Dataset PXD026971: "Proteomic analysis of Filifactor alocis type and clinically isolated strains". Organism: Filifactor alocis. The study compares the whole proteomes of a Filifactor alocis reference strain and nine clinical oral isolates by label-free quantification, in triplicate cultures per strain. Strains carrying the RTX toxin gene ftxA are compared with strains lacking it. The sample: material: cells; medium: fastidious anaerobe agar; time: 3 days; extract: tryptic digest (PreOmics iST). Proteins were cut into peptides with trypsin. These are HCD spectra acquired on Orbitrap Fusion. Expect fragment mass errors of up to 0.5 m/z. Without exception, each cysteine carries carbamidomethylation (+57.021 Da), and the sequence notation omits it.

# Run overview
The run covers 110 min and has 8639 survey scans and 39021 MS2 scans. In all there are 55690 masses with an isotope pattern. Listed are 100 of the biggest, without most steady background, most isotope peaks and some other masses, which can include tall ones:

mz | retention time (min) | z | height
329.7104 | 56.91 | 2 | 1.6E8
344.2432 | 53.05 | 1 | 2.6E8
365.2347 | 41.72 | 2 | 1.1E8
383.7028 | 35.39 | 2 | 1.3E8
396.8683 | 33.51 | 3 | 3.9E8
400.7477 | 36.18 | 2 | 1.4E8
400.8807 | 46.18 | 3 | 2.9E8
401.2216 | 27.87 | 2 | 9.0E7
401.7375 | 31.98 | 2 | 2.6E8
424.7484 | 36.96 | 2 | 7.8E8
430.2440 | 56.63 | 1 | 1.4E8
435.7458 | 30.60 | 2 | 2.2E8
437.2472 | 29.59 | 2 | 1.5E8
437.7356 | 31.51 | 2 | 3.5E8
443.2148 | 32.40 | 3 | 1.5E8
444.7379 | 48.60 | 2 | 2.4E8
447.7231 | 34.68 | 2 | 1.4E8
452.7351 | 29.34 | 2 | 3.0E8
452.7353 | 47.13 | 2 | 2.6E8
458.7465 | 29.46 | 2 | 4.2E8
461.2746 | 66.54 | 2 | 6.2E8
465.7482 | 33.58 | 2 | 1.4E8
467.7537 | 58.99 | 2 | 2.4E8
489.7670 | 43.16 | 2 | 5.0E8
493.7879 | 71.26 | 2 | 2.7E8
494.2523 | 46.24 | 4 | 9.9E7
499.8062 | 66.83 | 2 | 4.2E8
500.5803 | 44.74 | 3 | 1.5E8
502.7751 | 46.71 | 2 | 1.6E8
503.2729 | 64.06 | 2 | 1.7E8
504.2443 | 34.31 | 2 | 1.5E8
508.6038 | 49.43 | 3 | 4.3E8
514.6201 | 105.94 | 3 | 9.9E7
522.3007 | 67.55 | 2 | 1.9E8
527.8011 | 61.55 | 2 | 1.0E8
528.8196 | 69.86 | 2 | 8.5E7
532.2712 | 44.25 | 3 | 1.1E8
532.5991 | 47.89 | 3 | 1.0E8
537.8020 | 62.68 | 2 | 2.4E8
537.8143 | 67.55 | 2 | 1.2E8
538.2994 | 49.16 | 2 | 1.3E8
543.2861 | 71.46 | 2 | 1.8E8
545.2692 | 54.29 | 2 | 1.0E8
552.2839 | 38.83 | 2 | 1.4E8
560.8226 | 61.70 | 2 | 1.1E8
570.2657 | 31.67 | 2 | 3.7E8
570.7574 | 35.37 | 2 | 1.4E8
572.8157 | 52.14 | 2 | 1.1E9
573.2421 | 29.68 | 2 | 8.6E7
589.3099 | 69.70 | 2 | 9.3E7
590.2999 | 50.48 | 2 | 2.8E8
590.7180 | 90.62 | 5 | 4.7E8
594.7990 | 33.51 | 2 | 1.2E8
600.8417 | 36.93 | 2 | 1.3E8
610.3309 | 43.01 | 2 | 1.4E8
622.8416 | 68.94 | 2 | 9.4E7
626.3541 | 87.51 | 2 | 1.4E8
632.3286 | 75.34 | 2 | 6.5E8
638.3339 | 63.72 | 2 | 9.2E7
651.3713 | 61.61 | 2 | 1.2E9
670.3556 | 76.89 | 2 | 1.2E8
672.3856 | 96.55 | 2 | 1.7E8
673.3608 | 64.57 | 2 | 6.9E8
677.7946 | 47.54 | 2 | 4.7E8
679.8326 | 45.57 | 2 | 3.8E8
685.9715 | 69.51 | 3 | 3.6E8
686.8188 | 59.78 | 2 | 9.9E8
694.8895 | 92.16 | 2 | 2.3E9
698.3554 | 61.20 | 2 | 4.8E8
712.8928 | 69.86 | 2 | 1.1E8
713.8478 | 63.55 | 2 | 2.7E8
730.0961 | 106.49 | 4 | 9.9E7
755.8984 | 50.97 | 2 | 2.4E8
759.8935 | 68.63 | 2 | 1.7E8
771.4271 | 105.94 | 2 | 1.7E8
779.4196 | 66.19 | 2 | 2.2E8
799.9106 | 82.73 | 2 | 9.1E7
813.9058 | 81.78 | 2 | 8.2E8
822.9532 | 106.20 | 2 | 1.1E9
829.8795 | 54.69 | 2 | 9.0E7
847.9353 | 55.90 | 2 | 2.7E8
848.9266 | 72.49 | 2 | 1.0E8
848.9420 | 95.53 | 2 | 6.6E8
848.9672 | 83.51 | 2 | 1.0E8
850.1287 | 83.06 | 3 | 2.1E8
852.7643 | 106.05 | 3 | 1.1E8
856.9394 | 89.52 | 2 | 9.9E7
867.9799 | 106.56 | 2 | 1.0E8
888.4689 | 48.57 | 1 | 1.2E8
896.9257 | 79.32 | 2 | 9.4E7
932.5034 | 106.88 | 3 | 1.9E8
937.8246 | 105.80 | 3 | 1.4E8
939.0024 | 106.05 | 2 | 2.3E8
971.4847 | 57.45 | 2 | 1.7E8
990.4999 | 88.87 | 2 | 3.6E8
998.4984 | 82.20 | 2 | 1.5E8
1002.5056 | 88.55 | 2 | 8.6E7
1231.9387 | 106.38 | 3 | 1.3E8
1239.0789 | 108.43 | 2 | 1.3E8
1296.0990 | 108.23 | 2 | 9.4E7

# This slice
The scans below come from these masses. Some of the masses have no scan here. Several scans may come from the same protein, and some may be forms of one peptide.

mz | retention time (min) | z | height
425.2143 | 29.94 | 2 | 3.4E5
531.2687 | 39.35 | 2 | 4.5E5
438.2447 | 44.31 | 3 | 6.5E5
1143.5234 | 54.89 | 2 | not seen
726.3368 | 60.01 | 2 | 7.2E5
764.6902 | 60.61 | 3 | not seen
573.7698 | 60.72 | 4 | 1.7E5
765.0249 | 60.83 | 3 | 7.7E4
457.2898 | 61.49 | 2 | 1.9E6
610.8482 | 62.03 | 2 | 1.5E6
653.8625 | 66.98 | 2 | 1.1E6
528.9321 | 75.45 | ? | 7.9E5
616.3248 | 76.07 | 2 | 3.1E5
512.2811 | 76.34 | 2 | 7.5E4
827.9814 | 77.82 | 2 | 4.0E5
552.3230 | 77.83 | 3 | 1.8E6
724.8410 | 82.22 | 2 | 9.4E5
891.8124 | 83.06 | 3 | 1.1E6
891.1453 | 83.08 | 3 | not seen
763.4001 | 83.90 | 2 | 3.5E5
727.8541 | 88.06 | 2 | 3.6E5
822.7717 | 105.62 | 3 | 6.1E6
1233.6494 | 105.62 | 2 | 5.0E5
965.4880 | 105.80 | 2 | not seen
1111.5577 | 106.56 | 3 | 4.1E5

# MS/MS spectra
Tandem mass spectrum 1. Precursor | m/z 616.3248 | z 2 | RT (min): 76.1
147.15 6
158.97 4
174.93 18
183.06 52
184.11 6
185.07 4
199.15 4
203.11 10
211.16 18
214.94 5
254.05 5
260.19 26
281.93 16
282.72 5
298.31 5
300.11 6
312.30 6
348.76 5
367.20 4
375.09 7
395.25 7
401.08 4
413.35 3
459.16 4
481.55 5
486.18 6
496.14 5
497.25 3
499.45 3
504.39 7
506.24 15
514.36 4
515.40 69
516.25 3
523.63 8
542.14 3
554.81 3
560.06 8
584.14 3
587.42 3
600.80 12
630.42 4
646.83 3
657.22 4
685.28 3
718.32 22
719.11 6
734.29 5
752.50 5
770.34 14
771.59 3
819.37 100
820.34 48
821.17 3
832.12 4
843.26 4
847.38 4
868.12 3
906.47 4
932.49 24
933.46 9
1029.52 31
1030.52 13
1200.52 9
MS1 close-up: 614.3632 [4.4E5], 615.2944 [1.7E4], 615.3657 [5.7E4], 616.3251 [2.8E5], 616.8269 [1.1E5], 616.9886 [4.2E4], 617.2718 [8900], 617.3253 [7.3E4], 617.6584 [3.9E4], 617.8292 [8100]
Match: DSPITTIEDLK
Chance of being right: 0.99
Competing matches: none
Protein: ABC transporter, substrate-binding protein, family 3 (HMPREF0389_00888, D6GQB3)
Explained peaks:
mz,ion
147.15,y1
260.19,y2
375.09,y3
718.32,y6
819.37,y7
932.49,y8
1029.52,y9
515.40,y9(2+)
203.11,b2
300.11,b3
506.24,y9-18(2+)
281.93,b3-18
395.25,b4-18
496.14,b5-18
174.93,a2
820.34,y7 isotope
933.46,y8 isotope
1030.52,y9 isotope

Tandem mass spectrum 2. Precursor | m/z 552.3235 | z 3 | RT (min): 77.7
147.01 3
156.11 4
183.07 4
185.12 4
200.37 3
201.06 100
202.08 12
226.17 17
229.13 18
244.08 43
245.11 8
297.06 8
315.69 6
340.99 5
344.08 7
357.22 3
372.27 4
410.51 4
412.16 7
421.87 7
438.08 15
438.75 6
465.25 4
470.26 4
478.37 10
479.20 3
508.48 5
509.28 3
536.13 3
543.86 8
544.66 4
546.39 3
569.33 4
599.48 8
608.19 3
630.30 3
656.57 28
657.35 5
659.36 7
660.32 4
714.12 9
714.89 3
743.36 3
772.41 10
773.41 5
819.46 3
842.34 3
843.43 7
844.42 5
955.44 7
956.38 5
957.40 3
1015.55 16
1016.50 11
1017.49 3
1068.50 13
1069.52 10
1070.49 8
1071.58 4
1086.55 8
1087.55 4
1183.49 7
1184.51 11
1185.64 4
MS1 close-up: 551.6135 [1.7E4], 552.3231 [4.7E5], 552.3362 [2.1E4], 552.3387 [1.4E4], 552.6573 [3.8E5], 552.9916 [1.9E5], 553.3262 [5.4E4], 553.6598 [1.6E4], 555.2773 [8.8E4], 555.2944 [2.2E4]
Match: DIDPQAPVHIVLIPK
Chance of being right: 0.99
Competing matches: none
Protein: Histidine triad domain protein (HMPREF0389_00082, D6GR78)
Explained peaks:
mz,ion
147.01,y1
244.08,y2
357.22,y3
470.26,y4
819.46,y7
1015.55,y9
656.57,y12(2+)
438.08,y12(3+)
714.12,y13(2+)
229.13,b2
344.08,b3
226.17,y2-18
955.44,b9-18
478.37,b9-18(2+)
1068.50,b10-18
201.06,a2
1016.50,y9 isotope
1069.52,b10-18 isotope

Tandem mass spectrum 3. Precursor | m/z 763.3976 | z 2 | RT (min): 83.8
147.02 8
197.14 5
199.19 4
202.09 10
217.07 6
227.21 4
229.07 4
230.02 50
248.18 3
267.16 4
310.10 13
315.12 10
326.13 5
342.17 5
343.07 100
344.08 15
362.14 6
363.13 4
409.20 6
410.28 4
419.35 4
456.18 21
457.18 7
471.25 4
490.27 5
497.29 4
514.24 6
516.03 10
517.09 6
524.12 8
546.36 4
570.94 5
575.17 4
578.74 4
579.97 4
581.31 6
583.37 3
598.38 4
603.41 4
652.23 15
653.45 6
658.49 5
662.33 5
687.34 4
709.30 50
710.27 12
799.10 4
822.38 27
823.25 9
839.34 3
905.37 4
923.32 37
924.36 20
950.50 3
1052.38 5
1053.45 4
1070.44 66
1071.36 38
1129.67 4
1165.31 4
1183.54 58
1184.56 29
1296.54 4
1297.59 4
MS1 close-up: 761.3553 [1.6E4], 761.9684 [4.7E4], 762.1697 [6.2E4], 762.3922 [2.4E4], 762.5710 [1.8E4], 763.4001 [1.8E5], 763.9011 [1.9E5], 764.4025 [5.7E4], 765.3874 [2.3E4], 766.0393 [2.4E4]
Match: NDIIFTIGAGDVYK
Chance of being right: 0.99
Competing matches: none
Protein: UDP-N-acetylmuramate--L-alanine ligase (murC, D6GSN4)
Explained peaks:
mz,ion
147.02,y1
310.10,y2
409.20,y3
524.12,y4
581.31,y5
652.23,y6
709.30,y7
822.38,y8
923.32,y9
1070.44,y10
1183.54,y11
230.02,b2
343.07,b3
456.18,b4
905.37,y9-18
1052.38,y10-18
326.13,b3-17
687.34,b6-17
202.09,a2
315.12,a3
575.17,a5
457.18,b4 isotope
710.27,y7 isotope
823.25,y8 isotope
924.36,y9 isotope
1071.36,y10 isotope
1184.56,y11 isotope

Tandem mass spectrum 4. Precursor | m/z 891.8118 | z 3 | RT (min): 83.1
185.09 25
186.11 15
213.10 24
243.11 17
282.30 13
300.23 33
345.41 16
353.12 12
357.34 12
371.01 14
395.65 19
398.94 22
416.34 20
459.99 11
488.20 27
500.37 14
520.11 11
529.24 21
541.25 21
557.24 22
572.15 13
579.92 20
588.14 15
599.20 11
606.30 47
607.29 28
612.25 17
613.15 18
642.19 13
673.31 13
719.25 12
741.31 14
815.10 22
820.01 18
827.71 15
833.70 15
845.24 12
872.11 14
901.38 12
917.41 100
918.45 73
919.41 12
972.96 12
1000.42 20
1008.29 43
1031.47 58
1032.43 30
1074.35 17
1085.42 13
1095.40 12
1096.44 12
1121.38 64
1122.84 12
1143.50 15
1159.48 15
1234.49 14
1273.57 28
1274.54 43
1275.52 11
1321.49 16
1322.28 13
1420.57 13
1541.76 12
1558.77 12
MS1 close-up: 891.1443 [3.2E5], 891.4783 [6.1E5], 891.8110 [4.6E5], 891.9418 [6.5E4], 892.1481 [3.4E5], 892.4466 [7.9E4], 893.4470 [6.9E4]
Match: VISLQAESTAIDAVNQNPTISTSLAK selected as M+2
Chance of being right: 0.98
Competing matches: none
Protein: ABC transporter, substrate-binding protein, family 3 (HMPREF0389_00888, D6GQB3)
Explained peaks:
mz,ion
606.30,y6
719.25,y7
917.41,y9
1031.47,y10
1159.48,y11
1273.57,y12
1558.77,y15
872.11,y17(2+)
213.10,b2
300.23,b3
541.25,b5
612.25,b6
741.31,b7
1000.42,b10
1096.44,b11-17
185.09,a2
901.38,a9
918.45,y9 isotope
1032.43,y10 isotope

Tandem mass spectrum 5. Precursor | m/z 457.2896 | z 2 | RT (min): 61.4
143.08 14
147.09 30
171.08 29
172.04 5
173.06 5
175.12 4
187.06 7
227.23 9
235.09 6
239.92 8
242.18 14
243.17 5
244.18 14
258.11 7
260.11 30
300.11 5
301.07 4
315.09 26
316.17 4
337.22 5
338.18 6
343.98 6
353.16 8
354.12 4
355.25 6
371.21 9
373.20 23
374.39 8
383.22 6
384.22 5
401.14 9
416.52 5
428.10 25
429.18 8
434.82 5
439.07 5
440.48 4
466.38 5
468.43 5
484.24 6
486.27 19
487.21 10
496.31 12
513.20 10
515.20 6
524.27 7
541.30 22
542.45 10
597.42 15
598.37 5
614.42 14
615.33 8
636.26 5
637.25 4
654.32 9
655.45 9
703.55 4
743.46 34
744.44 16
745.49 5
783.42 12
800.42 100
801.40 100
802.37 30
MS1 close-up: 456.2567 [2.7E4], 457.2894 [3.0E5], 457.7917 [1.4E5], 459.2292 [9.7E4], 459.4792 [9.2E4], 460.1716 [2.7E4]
Match: LGEQLLLK
Chance of being right: 0.99
Competing matches: none
Protein: UDP-N-acetylmuramate--L-alanine ligase (murC, D6GSN4)
Explained peaks:
mz,ion
147.09,y1
260.11,y2
373.20,y3
486.27,y4
614.42,y5
743.46,y6
800.42,y7
171.08,b2
300.11,b3
428.10,b4
541.30,b5
654.32,b6
242.18,y2-18
355.25,y3-18
783.42,y7-17
524.27,b5-17
636.26,b6-18
143.08,a2
374.39,y3 isotope
429.18,b4 isotope
542.45,b5 isotope
744.44,y6 isotope

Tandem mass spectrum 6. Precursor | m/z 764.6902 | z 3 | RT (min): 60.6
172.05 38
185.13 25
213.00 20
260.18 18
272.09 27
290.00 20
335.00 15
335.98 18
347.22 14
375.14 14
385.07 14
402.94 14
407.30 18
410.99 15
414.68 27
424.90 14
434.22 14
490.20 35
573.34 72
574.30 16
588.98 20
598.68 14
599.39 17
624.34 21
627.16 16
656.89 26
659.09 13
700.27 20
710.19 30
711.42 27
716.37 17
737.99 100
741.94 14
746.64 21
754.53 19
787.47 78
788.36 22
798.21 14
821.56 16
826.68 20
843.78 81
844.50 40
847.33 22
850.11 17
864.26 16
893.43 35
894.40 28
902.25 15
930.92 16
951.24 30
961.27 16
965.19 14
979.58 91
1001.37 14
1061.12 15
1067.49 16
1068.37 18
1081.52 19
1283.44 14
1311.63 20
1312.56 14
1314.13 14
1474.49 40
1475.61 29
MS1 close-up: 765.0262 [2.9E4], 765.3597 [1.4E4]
Match: GNYGDVLVYDDYAHHPSEIK
Chance of being right: 0.99
Competing matches: none
Protein: UDP-N-acetylmuramate--L-alanine ligase (murC, D6GSN4)
Explained peaks:
mz,ion
260.18,y2
573.34,y5
710.19,y6
847.33,y7
1081.52,y9
598.68,y10(2+)
1311.63,y11
1474.49,y12
737.99,y12(2+)
787.47,y13(2+)
843.78,y14(2+)
893.43,y15(2+)
951.24,y16(2+)
979.58,y17(2+)
1061.12,y18(2+)
172.05,b2
335.00,b3
375.14,b4-17
574.30,y5 isotope
1312.56,y11 isotope
1475.61,y12 isotope

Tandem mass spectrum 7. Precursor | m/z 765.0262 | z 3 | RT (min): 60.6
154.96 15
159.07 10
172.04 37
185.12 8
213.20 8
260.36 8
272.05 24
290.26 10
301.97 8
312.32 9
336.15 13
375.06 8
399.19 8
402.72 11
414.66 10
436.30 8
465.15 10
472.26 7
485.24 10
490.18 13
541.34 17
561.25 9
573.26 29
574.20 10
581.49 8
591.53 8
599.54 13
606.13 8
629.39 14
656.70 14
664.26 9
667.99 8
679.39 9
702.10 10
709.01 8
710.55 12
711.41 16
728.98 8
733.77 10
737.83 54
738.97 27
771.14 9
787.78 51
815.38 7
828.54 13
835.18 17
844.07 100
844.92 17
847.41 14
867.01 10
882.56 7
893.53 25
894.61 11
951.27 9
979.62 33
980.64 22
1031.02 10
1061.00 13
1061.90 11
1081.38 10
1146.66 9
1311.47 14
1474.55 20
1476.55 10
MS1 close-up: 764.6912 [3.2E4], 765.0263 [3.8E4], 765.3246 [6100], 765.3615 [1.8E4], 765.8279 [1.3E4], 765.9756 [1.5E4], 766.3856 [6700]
Match: GNYGDVLVYDDYAHHPSEIK selected as M+1
Chance of being right: 0.99
Competing matches: none
Protein: UDP-N-acetylmuramate--L-alanine ligase (murC, D6GSN4)
Explained peaks:
mz,ion
573.26,y5
847.41,y7
1081.38,y9
541.34,y9(2+)
1311.47,y11
656.70,y11(2+)
1474.55,y12
737.83,y12(2+)
787.78,y13(2+)
844.07,y14(2+)
893.53,y15(2+)
951.27,y16(2+)
979.62,y17(2+)
1061.00,y18(2+)
172.04,b2
728.98,y12-18(2+)
154.96,b2-17
375.06,b4-17
490.18,b5-17
606.13,b6 or b11(2+)
574.20,y5 isotope

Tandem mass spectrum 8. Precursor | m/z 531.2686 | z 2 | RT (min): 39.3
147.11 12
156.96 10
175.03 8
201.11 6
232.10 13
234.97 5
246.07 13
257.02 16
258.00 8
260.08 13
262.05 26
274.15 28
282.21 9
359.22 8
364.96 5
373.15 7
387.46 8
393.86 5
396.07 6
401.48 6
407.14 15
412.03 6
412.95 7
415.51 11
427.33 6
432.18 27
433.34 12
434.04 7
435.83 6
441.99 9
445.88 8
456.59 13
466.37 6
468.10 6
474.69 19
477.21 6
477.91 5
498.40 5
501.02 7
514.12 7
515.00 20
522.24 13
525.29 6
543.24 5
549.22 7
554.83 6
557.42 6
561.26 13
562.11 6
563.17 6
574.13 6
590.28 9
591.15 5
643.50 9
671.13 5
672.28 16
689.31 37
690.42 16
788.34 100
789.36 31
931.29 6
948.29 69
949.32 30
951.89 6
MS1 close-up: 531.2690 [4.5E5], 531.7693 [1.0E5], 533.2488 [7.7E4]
Match: ICVQEGIDK
Chance of being right: 0.99
Competing matches: none
Protein: Histidine triad domain protein (HMPREF0389_00082, D6GR78)
Explained peaks:
mz,ion
147.11,y1
262.05,y2
432.18,y4
561.26,y5
689.31,y6
788.34,y7
948.29,y8
474.69,y8(2+)
274.15,b2
373.15,b3
543.24,y5-18
672.28,y6-17
931.29,y8-17
257.02,b2-17
246.07,a2
522.24,precursor-18(2+)
562.11,y5 isotope
690.42,y6 isotope
789.36,y7 isotope
949.32,y8 isotope

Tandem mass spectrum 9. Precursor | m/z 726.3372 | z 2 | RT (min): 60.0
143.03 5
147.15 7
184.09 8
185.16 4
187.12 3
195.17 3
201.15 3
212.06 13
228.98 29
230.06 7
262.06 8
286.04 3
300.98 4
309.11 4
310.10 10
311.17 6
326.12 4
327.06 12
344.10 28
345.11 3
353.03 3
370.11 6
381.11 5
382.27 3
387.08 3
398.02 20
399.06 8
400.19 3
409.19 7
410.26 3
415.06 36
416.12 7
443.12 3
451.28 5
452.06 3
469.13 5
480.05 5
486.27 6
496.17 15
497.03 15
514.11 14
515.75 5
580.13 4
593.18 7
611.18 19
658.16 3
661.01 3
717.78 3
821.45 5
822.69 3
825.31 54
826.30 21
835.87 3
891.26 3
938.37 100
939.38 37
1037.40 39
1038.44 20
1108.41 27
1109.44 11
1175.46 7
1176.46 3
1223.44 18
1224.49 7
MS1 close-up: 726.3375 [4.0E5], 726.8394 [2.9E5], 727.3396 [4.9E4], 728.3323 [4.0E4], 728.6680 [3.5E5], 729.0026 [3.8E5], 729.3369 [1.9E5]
Match: NNDAVIVDN[+0.9840]SFDK
Chance of being right: 0.98
Competing matches: none
Protein: UDP-N-acetylmuramate--L-alanine ligase (murC, D6GSN4)
Explained peaks:
mz,ion
147.15,y1
262.06,y2
409.19,y3
611.18,y5
825.31,y7
938.37,y8
1037.40,y9
1108.41,y10
1223.44,y11
228.98,b2
344.10,b3
415.06,b4
514.11,b5
593.18,y5-18
212.06,b2-17
326.12,b3-18
327.06,b3-17
398.02,b4-17
497.03,b5-17
201.15,a2
387.08,a4
486.27,a5
496.17,y4 or b5-18
410.26,y3 isotope
416.12,b4 isotope
826.30,y7 isotope
939.38,y8 isotope
1038.44,y9 isotope
1109.44,y10 isotope
1224.49,y11 isotope

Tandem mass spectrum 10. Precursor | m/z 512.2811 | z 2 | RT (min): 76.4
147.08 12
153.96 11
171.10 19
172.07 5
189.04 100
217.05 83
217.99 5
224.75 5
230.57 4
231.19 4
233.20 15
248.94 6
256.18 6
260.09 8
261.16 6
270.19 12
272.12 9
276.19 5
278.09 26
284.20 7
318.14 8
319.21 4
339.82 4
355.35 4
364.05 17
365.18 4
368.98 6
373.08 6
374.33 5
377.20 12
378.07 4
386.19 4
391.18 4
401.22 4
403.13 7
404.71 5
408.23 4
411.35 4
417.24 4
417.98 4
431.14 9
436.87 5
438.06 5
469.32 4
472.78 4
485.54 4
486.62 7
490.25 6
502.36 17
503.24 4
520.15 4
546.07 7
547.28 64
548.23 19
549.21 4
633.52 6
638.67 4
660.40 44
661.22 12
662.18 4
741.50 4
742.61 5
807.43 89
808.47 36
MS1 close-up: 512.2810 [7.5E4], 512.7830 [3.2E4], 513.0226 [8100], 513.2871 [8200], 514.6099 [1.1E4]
Match: SEFLGLVMK
Chance of being right: 0.99
Competing matches: none
Protein: UDP-N-acetylmuramate--L-alanine ligase (murC, D6GSN4)
Explained peaks:
mz,ion
147.08,y1
278.09,y2
377.20,y3
490.25,y4
547.28,y5
660.40,y6
807.43,y7
217.05,b2
364.05,b3
260.09,y2-18
189.04,a2
365.18,b3 isotope
378.07,y3 isotope
548.23,y5 isotope
661.22,y6 isotope
808.47,y7 isotope

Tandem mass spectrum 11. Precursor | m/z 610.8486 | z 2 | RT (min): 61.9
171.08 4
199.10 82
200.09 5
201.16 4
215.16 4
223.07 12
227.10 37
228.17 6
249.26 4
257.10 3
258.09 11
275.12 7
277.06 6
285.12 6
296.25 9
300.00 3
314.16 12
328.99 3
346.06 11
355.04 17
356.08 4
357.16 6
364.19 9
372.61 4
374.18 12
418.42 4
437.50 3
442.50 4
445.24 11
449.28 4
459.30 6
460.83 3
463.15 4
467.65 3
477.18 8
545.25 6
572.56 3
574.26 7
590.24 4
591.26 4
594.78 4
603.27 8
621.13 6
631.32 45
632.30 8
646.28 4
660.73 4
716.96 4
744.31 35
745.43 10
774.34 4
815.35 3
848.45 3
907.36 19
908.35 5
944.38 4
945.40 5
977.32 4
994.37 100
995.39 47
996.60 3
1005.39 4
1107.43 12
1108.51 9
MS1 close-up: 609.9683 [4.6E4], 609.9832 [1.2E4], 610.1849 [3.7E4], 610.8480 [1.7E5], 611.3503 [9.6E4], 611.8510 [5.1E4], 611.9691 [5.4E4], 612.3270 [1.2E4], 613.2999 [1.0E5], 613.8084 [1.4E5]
Match: ILSYLGEAVQK
Chance of being right: 0.99
Competing matches: none
Protein: Histidine triad domain protein (HMPREF0389_00082, D6GR78)
Explained peaks:
mz,ion
275.12,y2
374.18,y3
445.24,y4
574.26,y5
631.32,y6
744.31,y7
372.61,y7(2+)
907.36,y8
994.37,y9
1107.43,y10
227.10,b2
314.16,b3
477.18,b4
590.24,b5
257.10,y2-18
258.09,y2-17
357.16,y3-17
296.25,b3-18
459.30,b4-18
199.10,a2
449.28,a4
364.19,y7-18(2+) or y7-17(2+)
632.30,y6 isotope
745.43,y7 isotope
908.35,y8 isotope
995.39,y9 isotope
1108.51,y10 isotope

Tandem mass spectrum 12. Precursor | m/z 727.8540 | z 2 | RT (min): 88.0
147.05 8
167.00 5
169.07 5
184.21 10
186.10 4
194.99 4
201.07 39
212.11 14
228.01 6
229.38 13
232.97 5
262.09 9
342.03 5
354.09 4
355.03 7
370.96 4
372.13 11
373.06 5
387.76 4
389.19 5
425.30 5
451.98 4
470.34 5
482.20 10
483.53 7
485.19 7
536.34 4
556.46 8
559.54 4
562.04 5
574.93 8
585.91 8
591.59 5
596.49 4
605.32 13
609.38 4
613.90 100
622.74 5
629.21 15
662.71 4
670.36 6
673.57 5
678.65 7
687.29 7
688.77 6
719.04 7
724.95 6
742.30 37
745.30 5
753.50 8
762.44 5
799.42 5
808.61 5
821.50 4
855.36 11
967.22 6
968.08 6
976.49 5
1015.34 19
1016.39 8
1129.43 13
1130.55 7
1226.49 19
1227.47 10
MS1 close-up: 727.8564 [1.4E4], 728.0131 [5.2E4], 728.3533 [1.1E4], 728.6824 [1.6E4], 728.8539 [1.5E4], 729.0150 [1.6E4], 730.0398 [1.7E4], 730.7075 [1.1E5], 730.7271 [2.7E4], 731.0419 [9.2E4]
Match: DLPNCILFGYDK
Chance of being right: 0.99
Competing matches: none
Protein: UDP-N-acetylmuramate--L-alanine ligase (murC, D6GSN4)
Explained peaks:
mz,ion
147.05,y1
262.09,y2
482.20,y4
629.21,y5
742.30,y6
372.13,y6(2+)
855.36,y7
1015.34,y8
1129.43,y9
1226.49,y10
613.90,y10(2+)
670.36,y11(2+)
556.46,y9-18(2+)
201.07,a2
1016.39,y8 isotope
1130.55,y9 isotope
1227.47,y10 isotope

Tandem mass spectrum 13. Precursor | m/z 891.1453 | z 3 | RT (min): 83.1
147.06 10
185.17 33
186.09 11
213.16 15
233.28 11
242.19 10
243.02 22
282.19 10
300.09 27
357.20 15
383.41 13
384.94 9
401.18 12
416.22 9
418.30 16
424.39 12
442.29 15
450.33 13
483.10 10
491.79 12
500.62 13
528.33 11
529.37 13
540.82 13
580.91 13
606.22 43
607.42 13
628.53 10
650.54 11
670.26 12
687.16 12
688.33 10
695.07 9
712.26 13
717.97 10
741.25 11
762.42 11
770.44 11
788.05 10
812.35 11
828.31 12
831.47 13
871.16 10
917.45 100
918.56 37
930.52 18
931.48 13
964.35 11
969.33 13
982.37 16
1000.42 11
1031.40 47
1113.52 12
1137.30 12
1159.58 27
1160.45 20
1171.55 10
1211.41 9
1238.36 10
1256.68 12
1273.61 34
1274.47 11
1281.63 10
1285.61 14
Match: VISLQAESTAIDAVNQNPTISTSLAK
Chance of being right: 0.99
Competing matches: none
Protein: ABC transporter, substrate-binding protein, family 3 (HMPREF0389_00888, D6GQB3)
Explained peaks:
mz,ion
147.06,y1
418.30,y4
606.22,y6
917.45,y9
1031.40,y10
1159.58,y11
1273.61,y12
687.16,y13(2+)
213.16,b2
300.09,b3
741.25,b7
828.31,b8
1000.42,b10
1113.52,b11
650.54,b13(2+)
401.18,y4-17
1256.68,y12-17
282.19,b3-18
982.37,b10-18
1281.63,b13-18
185.17,a2
607.42,y6 isotope
918.56,y9 isotope
1160.45,y11 isotope
1274.47,y12 isotope

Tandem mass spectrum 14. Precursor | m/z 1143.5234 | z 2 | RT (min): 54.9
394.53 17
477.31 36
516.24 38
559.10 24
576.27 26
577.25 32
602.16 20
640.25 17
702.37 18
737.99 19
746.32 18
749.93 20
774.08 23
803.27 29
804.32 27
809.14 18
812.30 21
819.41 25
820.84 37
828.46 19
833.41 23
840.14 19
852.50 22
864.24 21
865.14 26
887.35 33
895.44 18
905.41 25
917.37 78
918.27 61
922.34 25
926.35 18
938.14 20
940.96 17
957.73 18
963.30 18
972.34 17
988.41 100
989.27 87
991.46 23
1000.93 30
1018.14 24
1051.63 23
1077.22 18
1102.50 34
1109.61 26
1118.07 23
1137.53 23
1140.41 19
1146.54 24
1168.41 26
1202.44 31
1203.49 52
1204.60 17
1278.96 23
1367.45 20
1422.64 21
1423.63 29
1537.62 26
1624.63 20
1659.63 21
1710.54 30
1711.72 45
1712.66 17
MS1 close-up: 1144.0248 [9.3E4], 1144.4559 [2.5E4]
Match: FSQNVSSNGYTIANGDDQNVR
Chance of being right: 0.99
Competing matches: none
Protein: UDP-N-acetylmuramate--L-alanine ligase (murC, D6GSN4)
Explained peaks:
mz,ion
516.24,y4
746.32,y6
803.27,y7
917.37,y8
988.41,y9
1202.44,y11
1422.64,y13
812.30,y15(2+)
905.41,y17(2+)
477.31,b4
576.27,b5
864.24,b8
1168.41,b11-17

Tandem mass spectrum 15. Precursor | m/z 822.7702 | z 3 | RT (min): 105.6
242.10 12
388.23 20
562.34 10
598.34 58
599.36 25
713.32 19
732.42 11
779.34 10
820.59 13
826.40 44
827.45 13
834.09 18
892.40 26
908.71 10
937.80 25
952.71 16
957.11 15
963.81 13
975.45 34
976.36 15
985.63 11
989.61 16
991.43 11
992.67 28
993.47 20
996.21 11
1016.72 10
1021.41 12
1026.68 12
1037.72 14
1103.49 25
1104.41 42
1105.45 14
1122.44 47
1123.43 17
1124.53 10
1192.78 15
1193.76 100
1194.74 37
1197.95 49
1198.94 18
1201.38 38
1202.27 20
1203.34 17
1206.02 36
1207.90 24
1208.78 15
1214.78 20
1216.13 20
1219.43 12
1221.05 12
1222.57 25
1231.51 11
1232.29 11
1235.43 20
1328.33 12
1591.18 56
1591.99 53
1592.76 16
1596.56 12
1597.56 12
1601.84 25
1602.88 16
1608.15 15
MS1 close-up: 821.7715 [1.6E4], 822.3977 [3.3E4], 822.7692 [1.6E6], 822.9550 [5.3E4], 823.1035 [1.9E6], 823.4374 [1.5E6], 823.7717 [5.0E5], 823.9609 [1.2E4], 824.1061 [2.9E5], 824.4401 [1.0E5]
Match: DAIHLNDITELQNYLDPILQK
Chance of being right: 0.99
Competing matches: none
Protein: UDP-N-acetylmuramate--L-alanine ligase (murC, D6GSN4)
Explained peaks:
mz,ion
388.23,y3
598.34,y5
713.32,y6
826.40,y7
989.61,y8
1103.49,y9
1231.51,y10
892.40,b8
1122.44,b10
1235.43,b11
975.45,b9-18
1104.41,b10-18
599.36,y5 isotope
827.45,y7 isotope
1105.45,b10-18 isotope
1123.43,b10 isotope

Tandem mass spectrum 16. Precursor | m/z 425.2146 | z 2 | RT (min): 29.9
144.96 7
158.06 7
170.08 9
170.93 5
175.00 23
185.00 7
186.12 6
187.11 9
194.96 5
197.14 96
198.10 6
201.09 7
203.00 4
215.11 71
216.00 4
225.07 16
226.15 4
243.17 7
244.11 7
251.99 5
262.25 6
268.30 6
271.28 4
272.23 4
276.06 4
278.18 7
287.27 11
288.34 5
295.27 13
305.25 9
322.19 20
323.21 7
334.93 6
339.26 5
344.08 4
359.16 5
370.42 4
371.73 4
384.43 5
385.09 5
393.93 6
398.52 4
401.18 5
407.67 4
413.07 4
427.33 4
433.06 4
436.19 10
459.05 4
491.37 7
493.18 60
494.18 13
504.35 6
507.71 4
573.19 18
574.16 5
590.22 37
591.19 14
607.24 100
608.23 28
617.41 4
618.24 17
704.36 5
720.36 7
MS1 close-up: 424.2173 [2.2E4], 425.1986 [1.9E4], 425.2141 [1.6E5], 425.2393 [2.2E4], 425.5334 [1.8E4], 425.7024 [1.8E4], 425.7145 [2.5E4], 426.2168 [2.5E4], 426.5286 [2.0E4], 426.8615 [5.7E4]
Match: EINGNFR
Chance of being right: 0.98
Competing matches: none
Protein: UDP-N-acetylmuramate--L-alanine ligase (murC, D6GSN4)
Explained peaks:
mz,ion
175.00,y1
322.19,y2
436.19,y3
493.18,y4
607.24,y5
720.36,y6
243.17,b2
158.06,y1-17
590.22,y5-17
225.07,b2-18
215.11,a2
494.18,y4 isotope
591.19,y5-17 isotope
608.23,y5 isotope

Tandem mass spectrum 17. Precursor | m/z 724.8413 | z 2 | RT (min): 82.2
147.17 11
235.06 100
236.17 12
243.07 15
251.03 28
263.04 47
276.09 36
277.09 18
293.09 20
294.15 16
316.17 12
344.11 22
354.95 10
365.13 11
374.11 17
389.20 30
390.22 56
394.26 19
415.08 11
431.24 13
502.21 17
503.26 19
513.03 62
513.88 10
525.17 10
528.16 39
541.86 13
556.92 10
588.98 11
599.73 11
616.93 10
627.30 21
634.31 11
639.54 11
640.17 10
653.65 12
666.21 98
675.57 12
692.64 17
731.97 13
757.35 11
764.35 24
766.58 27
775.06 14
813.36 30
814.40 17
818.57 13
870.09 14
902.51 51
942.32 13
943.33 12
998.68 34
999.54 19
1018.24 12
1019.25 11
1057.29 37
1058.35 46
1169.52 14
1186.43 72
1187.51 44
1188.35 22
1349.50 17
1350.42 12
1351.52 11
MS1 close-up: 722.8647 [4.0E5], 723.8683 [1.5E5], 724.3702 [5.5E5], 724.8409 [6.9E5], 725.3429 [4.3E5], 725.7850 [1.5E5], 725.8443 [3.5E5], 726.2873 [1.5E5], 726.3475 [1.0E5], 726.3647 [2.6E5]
Match: VYEDEWVYAFK
Chance of being right: 0.99
Competing matches: none
Protein: Histidine triad domain protein (HMPREF0389_00082, D6GR78)
Explained peaks:
mz,ion
365.13,y3
528.16,y4
627.30,y5
813.36,y6
942.32,y7
1057.29,y8
1186.43,y9
1349.50,y10
263.04,b2
276.09,y2-18
666.21,y10-18(2+)
374.11,b3-18
235.06,a2
814.40,y6 isotope
1187.51,y9 isotope
1350.42,y10 isotope

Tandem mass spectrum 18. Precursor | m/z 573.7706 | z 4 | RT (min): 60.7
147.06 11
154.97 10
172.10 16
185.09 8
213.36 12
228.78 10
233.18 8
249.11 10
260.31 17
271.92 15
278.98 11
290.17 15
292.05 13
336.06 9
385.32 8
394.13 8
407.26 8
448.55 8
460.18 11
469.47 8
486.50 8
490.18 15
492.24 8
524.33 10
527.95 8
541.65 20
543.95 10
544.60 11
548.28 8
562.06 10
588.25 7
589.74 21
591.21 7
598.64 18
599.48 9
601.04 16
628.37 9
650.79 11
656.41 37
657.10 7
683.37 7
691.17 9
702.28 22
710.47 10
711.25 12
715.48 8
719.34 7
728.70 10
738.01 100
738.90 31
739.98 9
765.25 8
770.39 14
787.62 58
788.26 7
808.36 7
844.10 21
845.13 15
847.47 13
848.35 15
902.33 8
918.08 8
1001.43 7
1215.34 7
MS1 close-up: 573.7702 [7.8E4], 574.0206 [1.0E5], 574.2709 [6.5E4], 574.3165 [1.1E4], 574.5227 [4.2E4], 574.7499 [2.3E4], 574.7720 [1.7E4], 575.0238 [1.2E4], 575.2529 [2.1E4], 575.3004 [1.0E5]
The same neutral mass as scan 6, at another charge and at about the same time. The peaks in common include scan 6's b2, y2, y6, y7, y12(2+), y13(2+) and y14(2+).
Match: GNYGDVLVYDDYAHHPSEIK
Chance of being right: 0.99
Competing matches: none
Protein: UDP-N-acetylmuramate--L-alanine ligase (murC, D6GSN4)
Explained peaks:
mz,ion
147.06,y1
260.31,y2
710.47,y6
847.47,y7
656.41,y11(2+)
738.01,y12(2+)
787.62,y13(2+)
844.10,y14(2+)
172.10,b2
719.34,b7
154.97,b2-17
490.18,b5-17
588.25,b6-18

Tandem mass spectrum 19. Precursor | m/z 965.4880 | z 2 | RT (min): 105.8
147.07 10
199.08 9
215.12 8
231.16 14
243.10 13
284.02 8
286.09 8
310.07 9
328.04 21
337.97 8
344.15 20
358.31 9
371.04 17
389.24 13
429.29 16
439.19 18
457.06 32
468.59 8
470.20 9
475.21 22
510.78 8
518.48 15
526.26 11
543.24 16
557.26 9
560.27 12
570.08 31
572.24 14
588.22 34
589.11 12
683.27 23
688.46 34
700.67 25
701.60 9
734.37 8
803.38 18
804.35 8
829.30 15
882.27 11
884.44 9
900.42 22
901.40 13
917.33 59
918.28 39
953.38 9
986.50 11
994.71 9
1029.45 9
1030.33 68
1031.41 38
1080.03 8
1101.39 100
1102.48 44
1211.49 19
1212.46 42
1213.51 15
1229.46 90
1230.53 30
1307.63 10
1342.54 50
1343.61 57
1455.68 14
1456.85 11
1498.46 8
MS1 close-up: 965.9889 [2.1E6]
Match: EDTELLQAINDGLEELK
Chance of being right: 0.99
Competing matches: none
Protein: ABC transporter, substrate-binding protein, family 3 (HMPREF0389_00888, D6GQB3)
Explained peaks:
mz,ion
147.07,y1
389.24,y3
688.46,y6
803.38,y7
917.33,y8
1030.33,y9
1101.39,y10
1229.46,y11
1342.54,y12
1455.68,y13
475.21,b4
588.22,b5
829.30,b7
900.42,b8
243.10,y2-17
1211.49,y11-18
328.04,b3-18
457.06,b4-18
570.08,b5-18
683.27,b6-18
882.27,b8-18
560.27,a5
589.11,b5 isotope
804.35,y7 isotope
901.40,b8 isotope
918.28,y8 isotope
1031.41,y9 isotope
1102.48,y10 isotope
1230.53,y11 isotope
1456.85,y13 isotope

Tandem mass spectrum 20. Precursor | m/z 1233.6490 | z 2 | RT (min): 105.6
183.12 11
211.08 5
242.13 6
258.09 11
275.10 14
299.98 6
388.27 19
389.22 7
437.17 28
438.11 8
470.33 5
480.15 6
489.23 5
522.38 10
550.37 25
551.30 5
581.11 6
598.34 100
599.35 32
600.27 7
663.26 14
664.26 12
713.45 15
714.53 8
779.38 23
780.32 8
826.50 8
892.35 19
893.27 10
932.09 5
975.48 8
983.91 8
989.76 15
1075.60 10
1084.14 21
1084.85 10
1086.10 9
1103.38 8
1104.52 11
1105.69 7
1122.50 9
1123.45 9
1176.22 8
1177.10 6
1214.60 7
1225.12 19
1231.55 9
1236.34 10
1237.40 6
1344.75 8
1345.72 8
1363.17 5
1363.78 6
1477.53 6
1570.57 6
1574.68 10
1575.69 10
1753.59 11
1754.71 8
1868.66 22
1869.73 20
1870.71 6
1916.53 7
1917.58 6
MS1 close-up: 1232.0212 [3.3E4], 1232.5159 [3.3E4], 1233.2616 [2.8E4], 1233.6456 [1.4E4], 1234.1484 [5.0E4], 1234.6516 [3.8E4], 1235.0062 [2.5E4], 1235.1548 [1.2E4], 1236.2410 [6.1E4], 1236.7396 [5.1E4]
Same neutral mass as scan 15, in a different charge state and at about the same time. Shared peaks include that scan's b10, y3, y5, y6, y7, y8, y9 and y10.
Match: DAIHLNDITELQNYLDPILQK
Chance of being right: 0.99
Competing matches: none
Protein: UDP-N-acetylmuramate--L-alanine ligase (murC, D6GSN4)
Explained peaks:
mz,ion
275.10,y2
388.27,y3
598.34,y5
713.45,y6
826.50,y7
989.76,y8
1103.38,y9
1231.55,y10
1344.75,y11
1574.68,y13
1084.14,y18(2+)
1176.22,y20(2+)
299.98,b3
437.17,b4
550.37,b5
779.38,b7
892.35,b8
1122.50,b10
1363.78,b12
1477.53,b13
1753.59,b15
1868.66,b16
258.09,y2-17
1214.60,y10-17
975.48,b9-18
1104.52,b10-18
1345.72,b12-18
522.38,a5
389.22,y3 isotope
438.11,b4 isotope
551.30,b5 isotope
599.35,y5 isotope
714.53,y6 isotope
780.32,b7 isotope
893.27,b8 isotope
1105.69,b10-18 isotope
1575.69,y13 isotope
1754.71,b15 isotope
1869.73,b16 isotope

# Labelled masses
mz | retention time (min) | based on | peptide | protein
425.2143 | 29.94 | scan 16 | EINGNFR | murC
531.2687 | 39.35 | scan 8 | ICVQEGIDK | Histidine triad domain protein (D6GR78)
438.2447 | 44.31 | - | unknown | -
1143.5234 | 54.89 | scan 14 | FSQNVSSNGYTIANGDDQNVR | murC
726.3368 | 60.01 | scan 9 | NNDAVIVDN[+0.9840]SFDK | murC
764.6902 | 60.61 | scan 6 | GNYGDVLVYDDYAHHPSEIK | murC
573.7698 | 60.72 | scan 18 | GNYGDVLVYDDYAHHPSEIK | murC
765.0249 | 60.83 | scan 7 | GNYGDVLVYDDYAHHPSEIK selected as M+1 | murC
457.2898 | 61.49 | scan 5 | LGEQLLLK | murC
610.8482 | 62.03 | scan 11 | ILSYLGEAVQK | Histidine triad domain protein (D6GR78)
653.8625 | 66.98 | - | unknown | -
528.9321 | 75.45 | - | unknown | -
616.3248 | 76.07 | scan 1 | DSPITTIEDLK | ABC transporter, substrate-binding protein, family 3 (D6GQB3)
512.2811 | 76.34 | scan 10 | SEFLGLVMK | murC
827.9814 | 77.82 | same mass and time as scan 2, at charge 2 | DIDPQAPVHIVLIPK | Histidine triad domain protein (D6GR78)
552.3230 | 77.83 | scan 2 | DIDPQAPVHIVLIPK | Histidine triad domain protein (D6GR78)
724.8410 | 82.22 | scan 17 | VYEDEWVYAFK | Histidine triad domain protein (D6GR78)
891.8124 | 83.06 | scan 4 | VISLQAESTAIDAVNQNPTISTSLAK selected as M+2 | ABC transporter, substrate-binding protein, family 3 (D6GQB3)
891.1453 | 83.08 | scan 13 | VISLQAESTAIDAVNQNPTISTSLAK | ABC transporter, substrate-binding protein, family 3 (D6GQB3)
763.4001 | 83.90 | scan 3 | NDIIFTIGAGDVYK | murC
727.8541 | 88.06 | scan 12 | DLPNCILFGYDK | murC
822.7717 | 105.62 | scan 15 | DAIHLNDITELQNYLDPILQK | murC
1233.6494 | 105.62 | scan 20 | DAIHLNDITELQNYLDPILQK | murC
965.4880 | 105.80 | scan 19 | EDTELLQAINDGLEELK | ABC transporter, substrate-binding protein, family 3 (D6GQB3)
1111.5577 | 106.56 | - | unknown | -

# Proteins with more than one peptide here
- Scans 1, 4, 13 and 19: 3 peptides of ABC transporter, substrate-binding protein, family 3 (HMPREF0389_00888, D6GQB3). These scans cover residues 131-141, 144-169 and 229-245 of its 260 residues.
- Scans 2, 8, 11 and 17: 4 peptides of Histidine triad domain protein (HMPREF0389_00082, D6GR78). These scans cover residues 18-43 and 57-76 of its 111 residues.
- Scans 3, 5, 6, 7, 9, 10, 12, 14, 15, 16, 18 and 20: 9 peptides of UDP-N-acetylmuramate--L-alanine ligase (murC, D6GSN4). These scans cover residues 91-99, 141-147, 199-219, 224-248, 314-333 and 407-449 of its 452 residues.